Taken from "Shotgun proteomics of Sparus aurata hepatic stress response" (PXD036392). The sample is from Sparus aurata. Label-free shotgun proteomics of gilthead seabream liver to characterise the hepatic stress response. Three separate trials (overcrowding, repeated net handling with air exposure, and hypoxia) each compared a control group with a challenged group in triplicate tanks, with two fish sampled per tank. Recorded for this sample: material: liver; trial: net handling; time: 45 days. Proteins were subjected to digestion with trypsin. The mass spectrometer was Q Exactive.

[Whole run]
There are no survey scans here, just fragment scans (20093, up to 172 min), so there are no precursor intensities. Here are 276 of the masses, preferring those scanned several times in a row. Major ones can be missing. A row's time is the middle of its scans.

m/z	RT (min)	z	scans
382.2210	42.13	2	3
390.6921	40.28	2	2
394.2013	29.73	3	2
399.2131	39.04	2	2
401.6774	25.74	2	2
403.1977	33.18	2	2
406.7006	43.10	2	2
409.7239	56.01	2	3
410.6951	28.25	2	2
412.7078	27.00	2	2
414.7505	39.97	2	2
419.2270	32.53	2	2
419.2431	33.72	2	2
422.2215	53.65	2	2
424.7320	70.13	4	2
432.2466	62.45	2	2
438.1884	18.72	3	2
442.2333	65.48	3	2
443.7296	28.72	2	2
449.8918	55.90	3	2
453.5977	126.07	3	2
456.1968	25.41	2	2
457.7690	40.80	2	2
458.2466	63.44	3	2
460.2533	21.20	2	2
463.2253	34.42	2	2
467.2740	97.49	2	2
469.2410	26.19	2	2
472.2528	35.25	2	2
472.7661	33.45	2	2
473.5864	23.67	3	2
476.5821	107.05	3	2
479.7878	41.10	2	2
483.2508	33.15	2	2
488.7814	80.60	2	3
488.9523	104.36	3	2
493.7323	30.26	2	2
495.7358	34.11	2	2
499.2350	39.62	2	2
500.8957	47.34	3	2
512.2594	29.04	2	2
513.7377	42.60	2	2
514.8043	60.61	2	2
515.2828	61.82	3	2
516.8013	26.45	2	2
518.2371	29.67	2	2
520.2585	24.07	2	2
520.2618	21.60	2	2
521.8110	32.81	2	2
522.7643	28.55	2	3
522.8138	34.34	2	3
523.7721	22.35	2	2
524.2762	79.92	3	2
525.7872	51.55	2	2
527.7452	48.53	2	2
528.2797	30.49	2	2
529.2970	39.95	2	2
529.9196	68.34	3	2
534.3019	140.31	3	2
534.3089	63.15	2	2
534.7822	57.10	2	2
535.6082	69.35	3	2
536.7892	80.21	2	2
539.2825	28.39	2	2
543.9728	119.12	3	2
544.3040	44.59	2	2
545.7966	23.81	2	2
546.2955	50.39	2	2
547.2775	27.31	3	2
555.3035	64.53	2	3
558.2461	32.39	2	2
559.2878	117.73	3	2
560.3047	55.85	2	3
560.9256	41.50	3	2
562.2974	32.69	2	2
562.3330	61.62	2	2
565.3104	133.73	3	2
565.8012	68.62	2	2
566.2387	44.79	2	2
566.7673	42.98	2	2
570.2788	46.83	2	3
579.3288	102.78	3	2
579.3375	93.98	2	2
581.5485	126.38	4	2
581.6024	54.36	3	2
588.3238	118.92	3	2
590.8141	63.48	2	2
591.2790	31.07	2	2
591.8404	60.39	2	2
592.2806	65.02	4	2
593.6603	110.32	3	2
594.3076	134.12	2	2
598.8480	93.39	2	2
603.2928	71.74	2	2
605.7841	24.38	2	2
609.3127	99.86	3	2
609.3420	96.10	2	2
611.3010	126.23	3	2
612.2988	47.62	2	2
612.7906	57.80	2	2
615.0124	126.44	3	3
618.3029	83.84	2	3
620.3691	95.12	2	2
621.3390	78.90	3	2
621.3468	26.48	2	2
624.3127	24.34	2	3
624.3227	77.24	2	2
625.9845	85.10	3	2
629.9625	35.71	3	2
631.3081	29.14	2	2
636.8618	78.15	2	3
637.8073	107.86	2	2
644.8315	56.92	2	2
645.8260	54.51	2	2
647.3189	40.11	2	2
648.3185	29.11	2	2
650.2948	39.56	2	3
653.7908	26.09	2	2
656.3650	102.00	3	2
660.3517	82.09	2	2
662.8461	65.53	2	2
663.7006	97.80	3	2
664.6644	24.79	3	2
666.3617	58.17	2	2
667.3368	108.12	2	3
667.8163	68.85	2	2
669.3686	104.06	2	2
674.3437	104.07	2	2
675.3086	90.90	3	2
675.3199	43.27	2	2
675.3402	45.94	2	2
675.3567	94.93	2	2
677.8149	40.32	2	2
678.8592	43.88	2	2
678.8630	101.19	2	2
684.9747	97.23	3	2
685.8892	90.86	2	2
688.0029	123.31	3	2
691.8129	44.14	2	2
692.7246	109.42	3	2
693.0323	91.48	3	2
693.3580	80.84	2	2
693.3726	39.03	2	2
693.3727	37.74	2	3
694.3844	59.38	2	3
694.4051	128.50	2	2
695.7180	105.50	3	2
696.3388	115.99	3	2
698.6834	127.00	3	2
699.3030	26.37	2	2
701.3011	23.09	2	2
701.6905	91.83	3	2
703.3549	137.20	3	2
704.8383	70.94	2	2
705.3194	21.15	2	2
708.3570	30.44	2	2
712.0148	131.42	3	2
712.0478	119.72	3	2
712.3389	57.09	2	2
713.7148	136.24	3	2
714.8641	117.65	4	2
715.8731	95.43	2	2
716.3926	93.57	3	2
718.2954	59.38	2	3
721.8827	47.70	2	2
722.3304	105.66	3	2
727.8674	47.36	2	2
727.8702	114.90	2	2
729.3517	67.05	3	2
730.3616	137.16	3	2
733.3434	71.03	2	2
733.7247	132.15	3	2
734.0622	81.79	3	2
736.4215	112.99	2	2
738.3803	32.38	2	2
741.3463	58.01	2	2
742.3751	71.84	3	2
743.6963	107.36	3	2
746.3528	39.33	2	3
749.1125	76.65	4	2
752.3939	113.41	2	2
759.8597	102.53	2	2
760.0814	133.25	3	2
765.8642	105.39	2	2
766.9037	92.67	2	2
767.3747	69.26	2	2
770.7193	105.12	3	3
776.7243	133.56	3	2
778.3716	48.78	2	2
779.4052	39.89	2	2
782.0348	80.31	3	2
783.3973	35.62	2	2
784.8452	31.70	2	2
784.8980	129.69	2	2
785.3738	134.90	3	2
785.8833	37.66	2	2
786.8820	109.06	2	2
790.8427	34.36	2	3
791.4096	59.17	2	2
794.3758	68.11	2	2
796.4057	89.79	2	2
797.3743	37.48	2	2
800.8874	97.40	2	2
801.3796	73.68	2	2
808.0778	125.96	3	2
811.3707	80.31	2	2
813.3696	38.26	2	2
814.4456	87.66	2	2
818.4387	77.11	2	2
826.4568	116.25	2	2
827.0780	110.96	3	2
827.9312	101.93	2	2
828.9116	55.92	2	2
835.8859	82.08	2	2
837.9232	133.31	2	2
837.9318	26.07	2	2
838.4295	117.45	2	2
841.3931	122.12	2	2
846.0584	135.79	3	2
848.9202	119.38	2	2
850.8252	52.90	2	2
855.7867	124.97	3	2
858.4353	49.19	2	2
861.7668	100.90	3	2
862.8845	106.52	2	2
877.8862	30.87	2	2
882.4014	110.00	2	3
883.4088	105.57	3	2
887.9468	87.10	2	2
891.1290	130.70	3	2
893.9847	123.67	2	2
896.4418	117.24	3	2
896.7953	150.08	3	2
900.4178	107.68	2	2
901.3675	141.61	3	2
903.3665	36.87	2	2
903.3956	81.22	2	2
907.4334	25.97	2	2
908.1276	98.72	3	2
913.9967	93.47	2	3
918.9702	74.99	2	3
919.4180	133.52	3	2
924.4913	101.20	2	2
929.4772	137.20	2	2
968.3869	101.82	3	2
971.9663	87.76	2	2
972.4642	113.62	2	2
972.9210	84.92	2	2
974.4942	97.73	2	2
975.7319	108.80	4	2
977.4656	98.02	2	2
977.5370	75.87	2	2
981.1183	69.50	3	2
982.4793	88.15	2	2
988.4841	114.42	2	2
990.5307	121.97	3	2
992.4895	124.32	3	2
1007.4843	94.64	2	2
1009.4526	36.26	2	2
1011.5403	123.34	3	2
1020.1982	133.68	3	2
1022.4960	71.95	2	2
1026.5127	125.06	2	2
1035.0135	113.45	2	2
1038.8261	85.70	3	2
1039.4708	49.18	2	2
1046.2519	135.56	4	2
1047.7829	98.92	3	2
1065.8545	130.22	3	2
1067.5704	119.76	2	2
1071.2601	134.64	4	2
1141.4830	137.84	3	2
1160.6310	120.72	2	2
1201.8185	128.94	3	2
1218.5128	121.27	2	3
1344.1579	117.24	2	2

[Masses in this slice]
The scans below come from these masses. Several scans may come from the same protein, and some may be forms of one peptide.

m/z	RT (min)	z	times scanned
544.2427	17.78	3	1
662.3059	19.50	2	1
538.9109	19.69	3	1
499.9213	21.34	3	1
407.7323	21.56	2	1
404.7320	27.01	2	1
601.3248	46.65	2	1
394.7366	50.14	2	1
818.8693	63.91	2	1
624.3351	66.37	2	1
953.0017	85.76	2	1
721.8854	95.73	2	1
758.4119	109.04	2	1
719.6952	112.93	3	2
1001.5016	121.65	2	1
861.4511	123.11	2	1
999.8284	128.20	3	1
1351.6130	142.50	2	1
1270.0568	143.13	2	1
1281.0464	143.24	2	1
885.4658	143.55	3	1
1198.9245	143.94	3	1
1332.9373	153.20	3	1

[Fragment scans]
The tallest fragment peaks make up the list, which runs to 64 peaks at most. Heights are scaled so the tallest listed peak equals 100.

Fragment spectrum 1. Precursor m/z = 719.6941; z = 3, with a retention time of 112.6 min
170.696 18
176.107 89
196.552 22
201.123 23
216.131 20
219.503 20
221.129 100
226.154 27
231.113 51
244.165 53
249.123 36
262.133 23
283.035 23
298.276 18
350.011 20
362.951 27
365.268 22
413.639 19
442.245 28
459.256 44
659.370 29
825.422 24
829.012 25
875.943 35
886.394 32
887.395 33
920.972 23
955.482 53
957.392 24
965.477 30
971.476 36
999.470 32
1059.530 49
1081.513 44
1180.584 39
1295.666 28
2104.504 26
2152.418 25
Fragment assignments:
m/z 244.165: y(2)
m/z 459.256: y(4)
m/z 659.370: y(6)
m/z 1059.530: y(10)
m/z 825.422: y(15) 2+
m/z 875.943: y(16) 2+
m/z 249.123: b(2)
m/z 886.394: b(8)
m/z 999.470: b(9)
m/z 226.154: y(2)-H2O
m/z 231.113: b(2)-H2O
m/z 1081.513: b(10)-NH3
m/z 221.129: a(2)
m/z 971.476: a(9)
m/z 201.123: internal TV
m/z 887.395: b(8) isotope
Assignment: FTASTDIQIVGDDLTVTNPK and a sodium ion in place of a proton (+21.982 Da), position not fixed by the fragments
ID confidence: toss-up

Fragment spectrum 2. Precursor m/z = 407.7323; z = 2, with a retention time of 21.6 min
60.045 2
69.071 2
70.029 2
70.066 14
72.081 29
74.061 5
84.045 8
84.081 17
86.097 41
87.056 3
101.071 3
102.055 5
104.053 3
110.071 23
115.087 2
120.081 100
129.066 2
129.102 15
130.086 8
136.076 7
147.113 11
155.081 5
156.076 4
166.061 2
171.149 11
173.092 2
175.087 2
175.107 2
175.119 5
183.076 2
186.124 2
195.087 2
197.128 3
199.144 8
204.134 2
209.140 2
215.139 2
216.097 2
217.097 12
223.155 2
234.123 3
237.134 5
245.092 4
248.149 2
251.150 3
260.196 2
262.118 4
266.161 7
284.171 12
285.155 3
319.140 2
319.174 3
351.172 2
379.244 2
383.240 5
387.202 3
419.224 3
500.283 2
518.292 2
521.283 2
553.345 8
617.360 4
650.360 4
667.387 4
Fragment assignments:
m/z 147.113: y(1)
m/z 284.171: y(2)
m/z 383.240: y(3)
m/z 553.345: y(5)
m/z 667.387: y(6)
m/z 262.118: b(2)
m/z 319.140: b(3)
m/z 129.102: y(1)-H2O
m/z 130.086: y(1)-NH3
m/z 266.161: y(2)-H2O
m/z 650.360: y(6)-NH3
m/z 245.092: b(2)-NH3
m/z 234.123: a(2)
m/z 209.140: internal VH-CO
m/z 237.134: internal VH
m/z 285.155: internal NGL
m/z 72.081: imm V
m/z 84.081: imm K-NH3
m/z 86.097: imm L/I
m/z 87.056: imm N
m/z 110.071: imm H
m/z 120.081: imm F
Assignment: FNGLVHK
ID confidence: near certain

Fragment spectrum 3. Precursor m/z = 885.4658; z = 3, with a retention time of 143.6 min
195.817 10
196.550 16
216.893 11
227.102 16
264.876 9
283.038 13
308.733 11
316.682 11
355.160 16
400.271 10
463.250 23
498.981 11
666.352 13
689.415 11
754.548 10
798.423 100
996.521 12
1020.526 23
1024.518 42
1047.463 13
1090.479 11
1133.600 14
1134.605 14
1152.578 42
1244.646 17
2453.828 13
Fragment assignments:
m/z 463.250: y(4)
m/z 689.415: y(6)
m/z 1020.526: y(9)
m/z 1133.600: y(10)
m/z 798.423: b(6)
m/z 1024.518: b(8)
m/z 1152.578: b(9)
m/z 996.521: a(8)
m/z 227.102: internal PE
m/z 355.160: internal PEQ
m/z 1134.605: y(10) isotope
Assignment: LRWDLNPEQIQQLSDELITNTK
ID confidence: very likely

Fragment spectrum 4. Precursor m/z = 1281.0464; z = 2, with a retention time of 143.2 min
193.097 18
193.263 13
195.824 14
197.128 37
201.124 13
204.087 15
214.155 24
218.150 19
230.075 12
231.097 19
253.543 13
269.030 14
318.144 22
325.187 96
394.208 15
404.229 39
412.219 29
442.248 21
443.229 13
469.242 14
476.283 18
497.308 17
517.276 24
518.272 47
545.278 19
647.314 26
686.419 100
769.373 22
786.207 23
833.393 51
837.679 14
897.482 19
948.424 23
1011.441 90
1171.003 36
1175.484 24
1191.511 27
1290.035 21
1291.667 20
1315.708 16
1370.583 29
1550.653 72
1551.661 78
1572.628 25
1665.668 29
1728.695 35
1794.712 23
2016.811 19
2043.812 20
Fragment assignments:
m/z 218.150: y(2)
m/z 404.229: y(3)
m/z 518.272: y(4)
m/z 647.314: y(5)
m/z 833.393: y(6)
m/z 948.424: y(7)
m/z 1191.511: y(9)
m/z 1550.653: y(12)
m/z 1665.668: y(13)
m/z 2016.811: y(16)
m/z 1171.003: y(19) 2+
m/z 318.144: b(3)
m/z 545.278: b(5)
m/z 1011.441: b(9)
m/z 1370.583: b(12)
m/z 1728.695: b(15)
m/z 2043.812: b(17)
m/z 201.124: y(2)-NH3
m/z 193.097: a(2)
m/z 517.276: a(5)
m/z 197.128: internal PV
m/z 325.187: internal PVQ
m/z 412.219: internal PVQS
m/z 1551.661: y(12) isotope
Assignment: GYPVQSIEDPFDQDDWENWAK and a sodium ion in place of a proton (+21.982 Da), position not fixed by the fragments
ID confidence: very likely

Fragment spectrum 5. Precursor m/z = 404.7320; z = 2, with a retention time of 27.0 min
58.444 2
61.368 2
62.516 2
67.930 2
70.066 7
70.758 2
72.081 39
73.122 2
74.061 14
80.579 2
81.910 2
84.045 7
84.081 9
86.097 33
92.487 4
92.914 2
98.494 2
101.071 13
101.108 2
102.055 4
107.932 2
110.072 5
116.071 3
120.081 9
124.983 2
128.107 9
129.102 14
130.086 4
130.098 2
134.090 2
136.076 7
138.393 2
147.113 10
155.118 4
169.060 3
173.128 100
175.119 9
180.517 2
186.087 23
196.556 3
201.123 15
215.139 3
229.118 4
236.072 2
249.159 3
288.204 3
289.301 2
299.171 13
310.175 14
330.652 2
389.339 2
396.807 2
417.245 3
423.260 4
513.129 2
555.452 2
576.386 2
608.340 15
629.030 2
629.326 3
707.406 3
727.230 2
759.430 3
Fragment assignments:
m/z 147.113: y(1)
m/z 310.175: y(2)
m/z 423.260: y(3)
m/z 608.340: y(5)
m/z 707.406: y(6)
m/z 201.123: b(2)
m/z 129.102: y(1)-H2O
m/z 130.086: y(1)-NH3
m/z 74.061: a(1)
m/z 173.128: a(2)
m/z 186.087: internal GQ
m/z 299.171: internal GQL
m/z 72.081: imm V
m/z 84.045: imm Q-NH3
m/z 84.081: imm K-NH3
m/z 86.097: imm L/I
m/z 101.071: imm Q
m/z 101.108: imm K
m/z 136.076: imm Y
Assignment: TVGQLYK
ID confidence: likely

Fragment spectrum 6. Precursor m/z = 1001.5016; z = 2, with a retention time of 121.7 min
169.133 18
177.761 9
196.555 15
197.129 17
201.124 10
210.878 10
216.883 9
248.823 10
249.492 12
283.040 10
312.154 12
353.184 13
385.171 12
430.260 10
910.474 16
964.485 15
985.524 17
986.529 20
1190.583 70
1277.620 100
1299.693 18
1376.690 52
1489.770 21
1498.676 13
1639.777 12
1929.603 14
Fragment assignments:
m/z 964.485: y(8)
m/z 1190.583: y(10)
m/z 1277.620: y(11)
m/z 1376.690: y(12)
m/z 1489.770: y(13)
m/z 385.171: b(4)
Assignment: GPTEQLVSPEPSVFEMVR
ID confidence: very likely

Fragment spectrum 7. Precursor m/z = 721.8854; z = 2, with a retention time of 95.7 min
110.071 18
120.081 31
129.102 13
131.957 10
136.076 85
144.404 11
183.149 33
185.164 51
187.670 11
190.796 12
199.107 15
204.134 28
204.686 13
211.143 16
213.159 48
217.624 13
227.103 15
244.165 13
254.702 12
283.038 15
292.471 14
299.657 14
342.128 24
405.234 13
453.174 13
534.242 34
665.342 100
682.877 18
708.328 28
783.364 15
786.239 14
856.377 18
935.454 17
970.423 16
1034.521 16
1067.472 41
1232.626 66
Fragment assignments:
m/z 708.328: y(5)
m/z 935.454: y(7)
m/z 1034.521: y(8)
m/z 1232.626: y(10)
m/z 665.342: y(11) 2+
m/z 211.143: b(2)
m/z 183.149: a(2)
m/z 120.081: imm F
Assignment: IPPTVNLQEFER
ID confidence: very likely

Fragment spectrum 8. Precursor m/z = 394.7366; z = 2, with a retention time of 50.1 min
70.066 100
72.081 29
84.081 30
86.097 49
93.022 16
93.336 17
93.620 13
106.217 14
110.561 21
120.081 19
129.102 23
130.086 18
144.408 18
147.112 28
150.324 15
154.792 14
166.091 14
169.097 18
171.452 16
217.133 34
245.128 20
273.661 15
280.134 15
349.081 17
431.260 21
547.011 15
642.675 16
Fragment assignments: none
Assignment: unknown

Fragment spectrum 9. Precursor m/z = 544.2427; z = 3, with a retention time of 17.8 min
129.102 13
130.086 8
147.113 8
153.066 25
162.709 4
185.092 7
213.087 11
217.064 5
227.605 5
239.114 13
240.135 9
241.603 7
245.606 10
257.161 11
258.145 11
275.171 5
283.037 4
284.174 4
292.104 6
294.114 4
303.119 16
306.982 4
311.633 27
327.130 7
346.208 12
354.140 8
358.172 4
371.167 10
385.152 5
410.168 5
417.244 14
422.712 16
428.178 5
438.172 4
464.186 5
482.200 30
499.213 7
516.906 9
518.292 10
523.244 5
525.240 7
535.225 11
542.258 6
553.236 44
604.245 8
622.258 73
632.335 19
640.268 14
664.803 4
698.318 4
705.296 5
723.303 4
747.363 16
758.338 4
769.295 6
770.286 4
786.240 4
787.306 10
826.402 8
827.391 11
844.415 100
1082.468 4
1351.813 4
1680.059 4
Fragment assignments:
m/z 147.113: y(1)
m/z 275.171: y(2)
m/z 346.208: y(3)
m/z 417.244: y(4)
m/z 518.292: y(5)
m/z 632.335: y(6)
m/z 747.363: y(7)
m/z 844.415: y(8)
m/z 422.712: y(8) 2+
m/z 239.114: b(2)
m/z 354.140: b(3)
m/z 482.200: b(4)
m/z 241.603: b(4) 2+
m/z 553.236: b(5)
m/z 640.268: b(6)
m/z 787.306: b(7)
m/z 129.102: y(1)-H2O
m/z 130.086: y(1)-NH3
m/z 257.161: y(2)-H2O
m/z 258.145: y(2)-NH3
m/z 826.402: y(8)-H2O
m/z 827.391: y(8)-NH3
m/z 464.186: b(4)-H2O
m/z 535.225: b(5)-H2O
m/z 622.258: b(6)-H2O
m/z 311.633: b(6)-H2O 2+
m/z 723.303: b(7)-CH4SO
m/z 769.295: b(7)-H2O
m/z 385.152: b(7)-H2O 2+
m/z 525.240: a(5)
m/z 185.092: internal PD-CO
m/z 213.087: internal PD
m/z 327.130: internal PDN
m/z 358.172: internal NTAA
m/z 428.178: internal PDNT
m/z 499.213: internal PDNTA
Assignment: HTDQASM(+15.99)PDNTAAQK
ID confidence: near certain

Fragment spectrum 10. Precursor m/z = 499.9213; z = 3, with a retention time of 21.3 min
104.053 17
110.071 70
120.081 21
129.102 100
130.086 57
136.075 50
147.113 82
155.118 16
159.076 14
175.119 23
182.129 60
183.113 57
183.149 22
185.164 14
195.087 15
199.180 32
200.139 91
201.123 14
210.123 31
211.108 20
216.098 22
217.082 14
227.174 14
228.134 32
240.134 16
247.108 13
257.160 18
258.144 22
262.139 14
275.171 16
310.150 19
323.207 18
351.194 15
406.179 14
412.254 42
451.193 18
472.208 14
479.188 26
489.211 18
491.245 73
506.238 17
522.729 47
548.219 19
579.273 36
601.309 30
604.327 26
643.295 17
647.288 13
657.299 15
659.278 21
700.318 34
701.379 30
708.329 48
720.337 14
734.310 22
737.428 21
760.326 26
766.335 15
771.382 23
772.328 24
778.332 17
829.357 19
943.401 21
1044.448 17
Fragment assignments:
m/z 147.113: y(1)
m/z 506.238: y(4)
m/z 643.295: y(5)
m/z 700.318: y(6)
m/z 829.357: y(7)
m/z 943.401: y(8)
m/z 472.208: y(8) 2+
m/z 1044.448: y(9)
m/z 522.729: y(9) 2+
m/z 579.273: y(10) 2+
m/z 228.134: b(2)
m/z 129.102: y(1)-H2O
m/z 130.086: y(1)-NH3
m/z 201.123: y(2)-NH3
m/z 489.211: y(4)-NH3
m/z 406.179: y(7)-H2O 2+
m/z 210.123: b(2)-H2O
m/z 211.108: b(2)-NH3
m/z 323.207: b(3)-H2O
m/z 200.139: a(2)
m/z 110.071: imm H
Assignment: QVILTNEGHQC(+57.02)AK
ID confidence: near certain

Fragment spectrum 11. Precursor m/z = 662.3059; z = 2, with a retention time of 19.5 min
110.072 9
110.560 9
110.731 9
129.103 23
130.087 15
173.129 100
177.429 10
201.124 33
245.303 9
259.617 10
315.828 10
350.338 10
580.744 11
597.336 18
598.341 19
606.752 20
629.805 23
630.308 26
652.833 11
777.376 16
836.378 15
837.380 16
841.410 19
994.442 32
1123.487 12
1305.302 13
Fragment assignments:
m/z 836.378: y(8)
m/z 994.442: y(10)
m/z 1123.487: y(11)
m/z 201.124: b(2)
m/z 129.103: y(1)-H2O
m/z 130.087: y(1)-NH3
m/z 173.129: a(2)
m/z 837.380: y(8) isotope
Assignment: SLEGTSNTDSANK
ID confidence: very likely

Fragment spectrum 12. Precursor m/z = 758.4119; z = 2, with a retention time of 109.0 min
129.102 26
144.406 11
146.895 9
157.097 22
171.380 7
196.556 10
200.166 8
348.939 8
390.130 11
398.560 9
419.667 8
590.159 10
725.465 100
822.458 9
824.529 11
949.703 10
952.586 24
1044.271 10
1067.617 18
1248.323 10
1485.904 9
Fragment assignments:
m/z 725.465: y(6)
m/z 824.529: y(7)
m/z 952.586: y(8)
m/z 1067.617: y(9)
m/z 157.097: b(2)
m/z 129.102: a(2)
Assignment: GVEYDQVPINLIR
ID confidence: very likely

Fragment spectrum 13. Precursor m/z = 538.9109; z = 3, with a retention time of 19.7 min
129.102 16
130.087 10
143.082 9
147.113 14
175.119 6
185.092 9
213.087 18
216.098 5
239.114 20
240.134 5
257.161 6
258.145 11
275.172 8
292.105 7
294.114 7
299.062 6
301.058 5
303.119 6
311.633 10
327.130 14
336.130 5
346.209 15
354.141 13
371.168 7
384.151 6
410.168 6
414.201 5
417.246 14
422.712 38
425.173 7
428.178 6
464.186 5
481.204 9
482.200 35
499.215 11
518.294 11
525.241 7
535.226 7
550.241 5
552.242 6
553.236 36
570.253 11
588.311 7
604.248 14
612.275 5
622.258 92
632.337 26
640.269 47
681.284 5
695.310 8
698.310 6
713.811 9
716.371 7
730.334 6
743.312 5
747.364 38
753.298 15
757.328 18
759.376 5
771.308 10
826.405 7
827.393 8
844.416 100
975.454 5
Against scan 9, this peptide measures about 16.00 Da lighter. Shared peaks include scan 9's y(2), y(3), y(4), y(5), y(6), y(7), y(8) and y(8) 2+. Moved by the same mass: scan 9's b(7) to 771.308.
Fragment assignments:
m/z 147.113: y(1)
m/z 275.172: y(2)
m/z 346.209: y(3)
m/z 417.246: y(4)
m/z 518.294: y(5)
m/z 632.337: y(6)
m/z 747.364: y(7)
m/z 844.416: y(8)
m/z 422.712: y(8) 2+
m/z 975.454: y(9)
m/z 239.114: b(2)
m/z 354.141: b(3)
m/z 482.200: b(4)
m/z 553.236: b(5)
m/z 640.269: b(6)
m/z 771.308: b(7)
m/z 129.102: y(1)-H2O
m/z 130.087: y(1)-NH3
m/z 257.161: y(2)-H2O
m/z 258.145: y(2)-NH3
m/z 730.334: y(7)-NH3
m/z 826.405: y(8)-H2O
m/z 827.393: y(8)-NH3
m/z 414.201: y(8)-NH3 2+
m/z 336.130: b(3)-H2O
m/z 464.186: b(4)-H2O
m/z 535.226: b(5)-H2O
m/z 622.258: b(6)-H2O
m/z 311.633: b(6)-H2O 2+
m/z 753.298: b(7)-H2O
m/z 525.241: a(5)
m/z 612.275: a(6)
m/z 743.312: a(7)
m/z 143.082: internal AA
m/z 185.092: internal PD-CO
m/z 213.087: internal PD
m/z 216.098: internal NT
m/z 327.130: internal PDN
m/z 428.178: internal PDNT
m/z 499.215: internal PDNTA
m/z 570.253: internal PDNTAA
Assignment: HTDQASMPDNTAAQK
ID confidence: near certain

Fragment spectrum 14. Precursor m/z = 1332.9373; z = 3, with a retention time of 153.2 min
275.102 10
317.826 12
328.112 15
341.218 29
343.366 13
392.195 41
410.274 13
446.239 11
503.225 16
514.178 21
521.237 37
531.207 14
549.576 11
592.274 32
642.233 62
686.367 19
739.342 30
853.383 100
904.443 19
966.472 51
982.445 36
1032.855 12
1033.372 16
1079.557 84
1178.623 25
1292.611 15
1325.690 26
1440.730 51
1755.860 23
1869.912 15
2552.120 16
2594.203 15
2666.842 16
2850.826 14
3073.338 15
Fragment assignments:
m/z 392.195: y(3)
m/z 521.237: y(4)
m/z 592.274: y(5)
m/z 739.342: y(6)
m/z 853.383: y(7)
m/z 966.472: y(8)
m/z 1079.557: y(9)
m/z 1178.623: y(10)
m/z 1325.690: y(11)
m/z 1440.730: y(12)
m/z 1755.860: y(15)
m/z 1869.912: y(16)
m/z 341.218: b(3)
m/z 982.445: b(9)
m/z 503.225: y(4)-H2O
m/z 328.112: internal PDD
m/z 446.239: internal LNFA
m/z 514.178: internal PDDGE
m/z 642.233: internal PDDGEQ
Assignment: NILPDDGEQPEGSEEMTGDINDSIDFVLLNFAEMNK
ID confidence: very likely

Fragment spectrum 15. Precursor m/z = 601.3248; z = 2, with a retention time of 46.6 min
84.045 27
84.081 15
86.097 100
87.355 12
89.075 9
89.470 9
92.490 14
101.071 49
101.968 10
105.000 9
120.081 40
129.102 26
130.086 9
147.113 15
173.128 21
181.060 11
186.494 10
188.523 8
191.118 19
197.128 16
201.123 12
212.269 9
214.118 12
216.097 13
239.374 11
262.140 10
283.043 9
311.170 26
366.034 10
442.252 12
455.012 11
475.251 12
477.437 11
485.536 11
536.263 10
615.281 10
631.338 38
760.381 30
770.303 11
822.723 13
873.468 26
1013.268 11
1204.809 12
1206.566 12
Fragment assignments:
m/z 147.113: y(1)
m/z 262.140: y(2)
m/z 475.251: y(4)
m/z 631.338: y(6)
m/z 760.381: y(7)
m/z 873.468: y(8)
m/z 201.123: b(2)
m/z 129.102: y(1)-H2O
m/z 130.086: y(1)-NH3
m/z 311.170: b(3)-H2O
m/z 173.128: a(2)
m/z 214.118: internal VN
m/z 216.097: internal SQ
m/z 84.045: imm E-H2O
m/z 84.081: imm K-NH3
m/z 86.097: imm L/I
m/z 101.071: imm Q
Assignment: LSQLEGVNVDK
ID confidence: near certain

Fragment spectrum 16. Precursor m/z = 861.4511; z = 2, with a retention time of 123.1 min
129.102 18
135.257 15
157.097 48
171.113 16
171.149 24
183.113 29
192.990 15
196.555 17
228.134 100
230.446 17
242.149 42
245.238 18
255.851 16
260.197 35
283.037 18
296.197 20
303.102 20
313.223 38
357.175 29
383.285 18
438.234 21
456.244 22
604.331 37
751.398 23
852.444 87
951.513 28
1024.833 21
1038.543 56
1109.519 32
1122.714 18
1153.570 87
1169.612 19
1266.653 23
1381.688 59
Fragment assignments:
m/z 260.197: y(2)
m/z 604.331: y(5)
m/z 751.398: y(6)
m/z 852.444: y(7)
m/z 951.513: y(8)
m/z 1038.543: y(9)
m/z 1153.570: y(10)
m/z 1266.653: y(11)
m/z 1381.688: y(12)
m/z 157.097: b(2)
m/z 228.134: b(3)
m/z 456.244: b(5)
m/z 438.234: b(5)-H2O
m/z 129.102: a(2)
m/z 242.149: internal GAL
m/z 357.175: internal GALD
Assignment: VGALDLDSVTFENTLK
ID confidence: near certain

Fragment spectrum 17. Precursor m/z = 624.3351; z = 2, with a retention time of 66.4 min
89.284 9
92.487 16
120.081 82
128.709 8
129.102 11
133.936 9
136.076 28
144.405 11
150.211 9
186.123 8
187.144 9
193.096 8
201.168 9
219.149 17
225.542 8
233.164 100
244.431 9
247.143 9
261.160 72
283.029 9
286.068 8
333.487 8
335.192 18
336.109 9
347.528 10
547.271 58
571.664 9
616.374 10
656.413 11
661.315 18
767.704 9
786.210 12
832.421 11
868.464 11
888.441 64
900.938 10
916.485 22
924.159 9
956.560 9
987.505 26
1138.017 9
Fragment assignments:
m/z 335.192: y(3)
m/z 547.271: y(5)
m/z 661.315: y(6)
m/z 888.441: y(9)
m/z 987.505: y(10)
m/z 261.160: b(2)
m/z 129.102: y(1)-H2O
m/z 233.164: a(2)
m/z 219.149: internal FV-CO
m/z 247.143: internal FV
m/z 120.081: imm F
Assignment: IFVGGLNPDTSK
ID confidence: very likely

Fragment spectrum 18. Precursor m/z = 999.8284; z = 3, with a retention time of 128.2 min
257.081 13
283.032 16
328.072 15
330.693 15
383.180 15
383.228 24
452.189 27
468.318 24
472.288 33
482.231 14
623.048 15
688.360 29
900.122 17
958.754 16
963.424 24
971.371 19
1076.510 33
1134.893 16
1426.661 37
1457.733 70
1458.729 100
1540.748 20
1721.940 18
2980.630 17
Fragment assignments:
m/z 472.288: y(4)
m/z 688.360: y(6)
m/z 963.424: y(8)
m/z 1076.510: y(9)
m/z 1458.729: y(13)
m/z 452.189: b(4)
m/z 482.231: b(9) 2+
m/z 1426.661: b(13)
m/z 383.228: internal PTIA
Assignment: ADHQPLTEASYVNIPTIALC(+57.02)N(+0.98)TDSPLR
ID confidence: very likely

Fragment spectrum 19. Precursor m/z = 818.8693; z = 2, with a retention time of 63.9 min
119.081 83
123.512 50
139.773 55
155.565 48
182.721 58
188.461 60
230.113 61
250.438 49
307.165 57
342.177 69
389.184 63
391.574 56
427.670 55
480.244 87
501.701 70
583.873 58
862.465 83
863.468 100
Fragment assignments:
m/z 480.244: y(4)
m/z 862.465: y(8)
m/z 230.113: b(2)
Assignment: TQDEGEDPSVVGEFK
ID confidence: toss-up

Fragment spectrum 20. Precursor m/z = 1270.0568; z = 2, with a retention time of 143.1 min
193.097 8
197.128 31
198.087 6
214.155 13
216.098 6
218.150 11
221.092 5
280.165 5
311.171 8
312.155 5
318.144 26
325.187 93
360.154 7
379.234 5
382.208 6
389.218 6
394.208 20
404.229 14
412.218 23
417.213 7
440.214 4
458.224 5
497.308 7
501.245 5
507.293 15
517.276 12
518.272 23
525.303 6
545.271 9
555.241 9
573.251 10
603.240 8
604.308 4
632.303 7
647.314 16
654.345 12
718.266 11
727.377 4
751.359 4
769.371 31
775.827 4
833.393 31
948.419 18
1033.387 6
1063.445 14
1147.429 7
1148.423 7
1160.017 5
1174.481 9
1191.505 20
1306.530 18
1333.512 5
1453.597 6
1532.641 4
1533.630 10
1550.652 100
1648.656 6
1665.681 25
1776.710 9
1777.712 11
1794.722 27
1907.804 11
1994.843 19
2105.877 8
Compared with scan 4, this peptide measures about 21.98 Da lighter. Shared peaks include that scan's y(3), y(4), y(5), y(6), y(7), y(9), y(12) and y(13). Moved by the same mass, divided by the ion's charge: that scan's y(16) to 1994.843, y(19) 2+ to 1160.017.
Fragment assignments:
m/z 218.150: y(2)
m/z 404.229: y(3)
m/z 518.272: y(4)
m/z 647.314: y(5)
m/z 833.393: y(6)
m/z 948.419: y(7)
m/z 1063.445: y(8)
m/z 1191.505: y(9)
m/z 1306.530: y(10)
m/z 1453.597: y(11)
m/z 1550.652: y(12)
m/z 775.827: y(12) 2+
m/z 1665.681: y(13)
m/z 1794.722: y(14)
m/z 1907.804: y(15)
m/z 1994.843: y(16)
m/z 1160.017: y(19) 2+
m/z 221.092: b(2)
m/z 318.144: b(3)
m/z 417.213: b(4)
m/z 545.271: b(5)
m/z 632.303: b(6)
m/z 501.245: y(4)-NH3
m/z 1174.481: y(9)-NH3
m/z 1532.641: y(12)-H2O
m/z 1533.630: y(12)-NH3
m/z 1648.656: y(13)-NH3
m/z 1776.710: y(14)-H2O
m/z 2105.877: y(17)-NH3
m/z 727.377: b(7)-H2O
m/z 193.097: a(2)
m/z 389.218: a(4)
m/z 517.276: a(5)
m/z 604.308: a(6)
m/z 197.128: internal PV
m/z 198.087: internal QS-H2O
m/z 216.098: internal QS
m/z 325.187: internal PVQ
m/z 360.154: internal DPF
m/z 412.218: internal PVQS
m/z 458.224: internal QSIE
m/z 525.303: internal PVQSI
m/z 603.240: internal PFDQD
m/z 654.345: internal PVQSIE
m/z 718.266: internal PFDQDD
m/z 1777.712: y(14)-H2O isotope
Assignment: GYPVQSIEDPFDQDDWENWAK
ID confidence: near certain

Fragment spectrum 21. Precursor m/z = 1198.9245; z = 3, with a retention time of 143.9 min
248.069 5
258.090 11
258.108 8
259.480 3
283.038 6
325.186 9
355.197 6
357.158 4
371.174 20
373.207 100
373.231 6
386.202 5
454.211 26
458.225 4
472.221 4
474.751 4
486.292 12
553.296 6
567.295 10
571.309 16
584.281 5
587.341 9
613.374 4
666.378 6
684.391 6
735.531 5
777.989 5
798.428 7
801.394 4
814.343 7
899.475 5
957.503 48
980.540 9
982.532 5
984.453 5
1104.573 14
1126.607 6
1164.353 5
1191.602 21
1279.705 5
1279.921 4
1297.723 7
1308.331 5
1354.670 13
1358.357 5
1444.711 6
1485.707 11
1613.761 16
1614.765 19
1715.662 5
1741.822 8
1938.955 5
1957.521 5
Fragment assignments:
m/z 373.207: y(3)
m/z 486.292: y(4)
m/z 587.341: y(5)
m/z 957.503: y(8)
m/z 1104.573: y(9)
m/z 1191.602: y(10)
m/z 1354.670: y(11)
m/z 1485.707: y(12)
m/z 1613.761: y(14)
m/z 1741.822: y(15)
m/z 571.309: b(5)
m/z 684.391: b(6)
m/z 798.428: b(7)
m/z 899.475: b(8)
m/z 1126.607: b(10)
m/z 355.197: y(3)-H2O
m/z 553.296: b(5)-H2O
m/z 666.378: b(6)-H2O
m/z 980.540: b(9)-H2O
m/z 248.069: internal SC(+57.02)
m/z 258.090: internal PC(+57.02)
m/z 258.108: internal EQ
m/z 325.186: internal PVQ
m/z 371.174: internal PC(+57.02)I
m/z 386.202: internal TVQG
m/z 458.225: internal TEQV
m/z 472.221: internal PC(+57.02)IT
m/z 584.281: internal PVQGAM
m/z 1614.765: y(14) isotope
Assignment: LTEQVLNTVQGISC(+57.02)NPVQGAMYSFPC(+57.02)ITIPEK
ID confidence: very likely

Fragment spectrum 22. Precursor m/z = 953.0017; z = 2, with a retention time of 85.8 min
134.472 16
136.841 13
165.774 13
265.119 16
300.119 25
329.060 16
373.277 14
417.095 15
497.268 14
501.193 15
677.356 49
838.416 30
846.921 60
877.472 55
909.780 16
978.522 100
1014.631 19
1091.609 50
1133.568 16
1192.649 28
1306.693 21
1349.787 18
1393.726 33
Fragment assignments:
m/z 677.356: y(7)
m/z 877.472: y(9)
m/z 978.522: y(10)
m/z 1091.609: y(11)
m/z 1192.649: y(12)
m/z 1306.693: y(13)
m/z 1393.726: y(14)
m/z 846.921: y(17) 2+
m/z 838.416: y(17)-NH3 2+
m/z 300.119: internal PSD
m/z 501.193: internal PSDSN
Assignment: VLPSDSNTLTSLTTASAAR
ID confidence: very likely

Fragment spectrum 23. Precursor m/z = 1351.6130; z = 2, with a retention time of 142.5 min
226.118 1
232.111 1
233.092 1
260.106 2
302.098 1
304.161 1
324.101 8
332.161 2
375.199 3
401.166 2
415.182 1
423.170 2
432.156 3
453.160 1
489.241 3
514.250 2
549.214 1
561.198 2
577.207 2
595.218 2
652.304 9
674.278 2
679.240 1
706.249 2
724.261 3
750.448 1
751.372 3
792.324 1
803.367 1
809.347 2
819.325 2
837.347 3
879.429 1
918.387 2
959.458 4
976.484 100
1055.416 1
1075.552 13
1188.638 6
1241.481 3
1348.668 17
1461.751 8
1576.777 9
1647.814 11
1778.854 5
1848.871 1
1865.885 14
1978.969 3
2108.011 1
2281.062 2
Fragment assignments:
m/z 304.161: y(2)
m/z 375.199: y(3)
m/z 489.241: y(4)
m/z 652.304: y(5)
m/z 751.372: y(6)
m/z 879.429: y(7)
m/z 976.484: y(8)
m/z 1075.552: y(9)
m/z 1188.638: y(10)
m/z 1348.668: y(11)
m/z 1461.751: y(12)
m/z 1576.777: y(13)
m/z 1647.814: y(14)
m/z 1778.854: y(15)
m/z 1865.885: y(16)
m/z 1978.969: y(17)
m/z 2108.011: y(18)
m/z 324.101: b(2)
m/z 423.170: b(3)
m/z 595.218: b(5)
m/z 724.261: b(6)
m/z 837.347: b(7)
m/z 1055.416: b(9)
m/z 1241.481: b(11)
m/z 959.458: y(8)-NH3
m/z 1848.871: y(16)-NH3
m/z 577.207: b(5)-H2O
m/z 706.249: b(6)-H2O
m/z 809.347: a(7)
m/z 226.118: internal PQ
m/z 232.111: internal C(+57.02)V-CO
m/z 260.106: internal C(+57.02)V
m/z 302.098: internal GDE
m/z 332.161: internal ISM
m/z 401.166: internal VGDE
m/z 415.182: internal GDEI
m/z 432.156: internal C(+57.02)VGD
Assignment: YC(+57.02)VGDEISMADIC(+57.02)LVPQVYNAER
ID confidence: near certain

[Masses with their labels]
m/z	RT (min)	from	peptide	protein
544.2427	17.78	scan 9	HTDQASM(+15.99)PDNTAAQK	MYH9
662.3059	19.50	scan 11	SLEGTSNTDSANK	ranbp1
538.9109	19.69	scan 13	HTDQASMPDNTAAQK	MYH9
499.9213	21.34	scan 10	QVILTNEGHQC(+57.02)AK	ATP6V1H
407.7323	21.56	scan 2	FNGLVHK	RPL28
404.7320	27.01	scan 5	TVGQLYK (uncertain)	MYH9, if the peptide is right
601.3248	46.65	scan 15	LSQLEGVNVDK	VPS35
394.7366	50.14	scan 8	unlabelled	-
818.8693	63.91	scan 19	TQDEGEDPSVVGEFK (uncertain)	DYSF, if the peptide is right
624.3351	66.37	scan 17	IFVGGLNPDTSK	HNRNPAB
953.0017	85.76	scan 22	VLPSDSNTLTSLTTASAAR	ITIH2
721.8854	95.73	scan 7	IPPTVNLQEFER	ACY1
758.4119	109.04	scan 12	GVEYDQVPINLIR	GSTZ1
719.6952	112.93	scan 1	FTASTDIQIVGDDLTVTNPK + a sodium ion in place of a proton (+21.982 Da) (site open) (only a guess)	ENO3, if the peptide is right
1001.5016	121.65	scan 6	GPTEQLVSPEPSVFEMVR	a variant or close relative of ppm1bb
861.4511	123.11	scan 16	VGALDLDSVTFENTLK	THOP1
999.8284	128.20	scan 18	ADHQPLTEASYVNIPTIALC(+57.02)N(+0.98)TDSPLR	rpsa
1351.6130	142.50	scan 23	YC(+57.02)VGDEISMADIC(+57.02)LVPQVYNAER	GSTZ1
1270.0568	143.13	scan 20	GYPVQSIEDPFDQDDWENWAK	ENO3
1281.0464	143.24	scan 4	GYPVQSIEDPFDQDDWENWAK with a sodium ion in place of a proton (+21.982 Da) (unlocalised)	ENO3
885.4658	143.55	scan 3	LRWDLNPEQIQQLSDELITNTK	THOP1
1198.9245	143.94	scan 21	LTEQVLNTVQGISC(+57.02)NPVQGAMYSFPC(+57.02)ITIPEK	alanine transaminase (Q6K0C2)
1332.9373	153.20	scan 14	NILPDDGEQPEGSEEMTGDINDSIDFVLLNFAEMNK	VPS35

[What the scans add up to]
- Scans 3 and 16: 2 peptides of Thimet oligopeptidase (THOP1, A0A671VJU2). These scans cover residues 55-76 and 82-97 of its 719 residues.
- Scans 12 and 23: 2 peptides of Maleylacetoacetate isomerase (GSTZ1, A0A671U8C5). These scans cover residues 29-41 and 153-175 of its 216 residues.
- Scans 14 and 15: 2 peptides of Vacuolar protein sorting-associated protein 35 (VPS35, A0A671U9A4). These scans cover residues 159-194 and 229-239 of its 798 residues.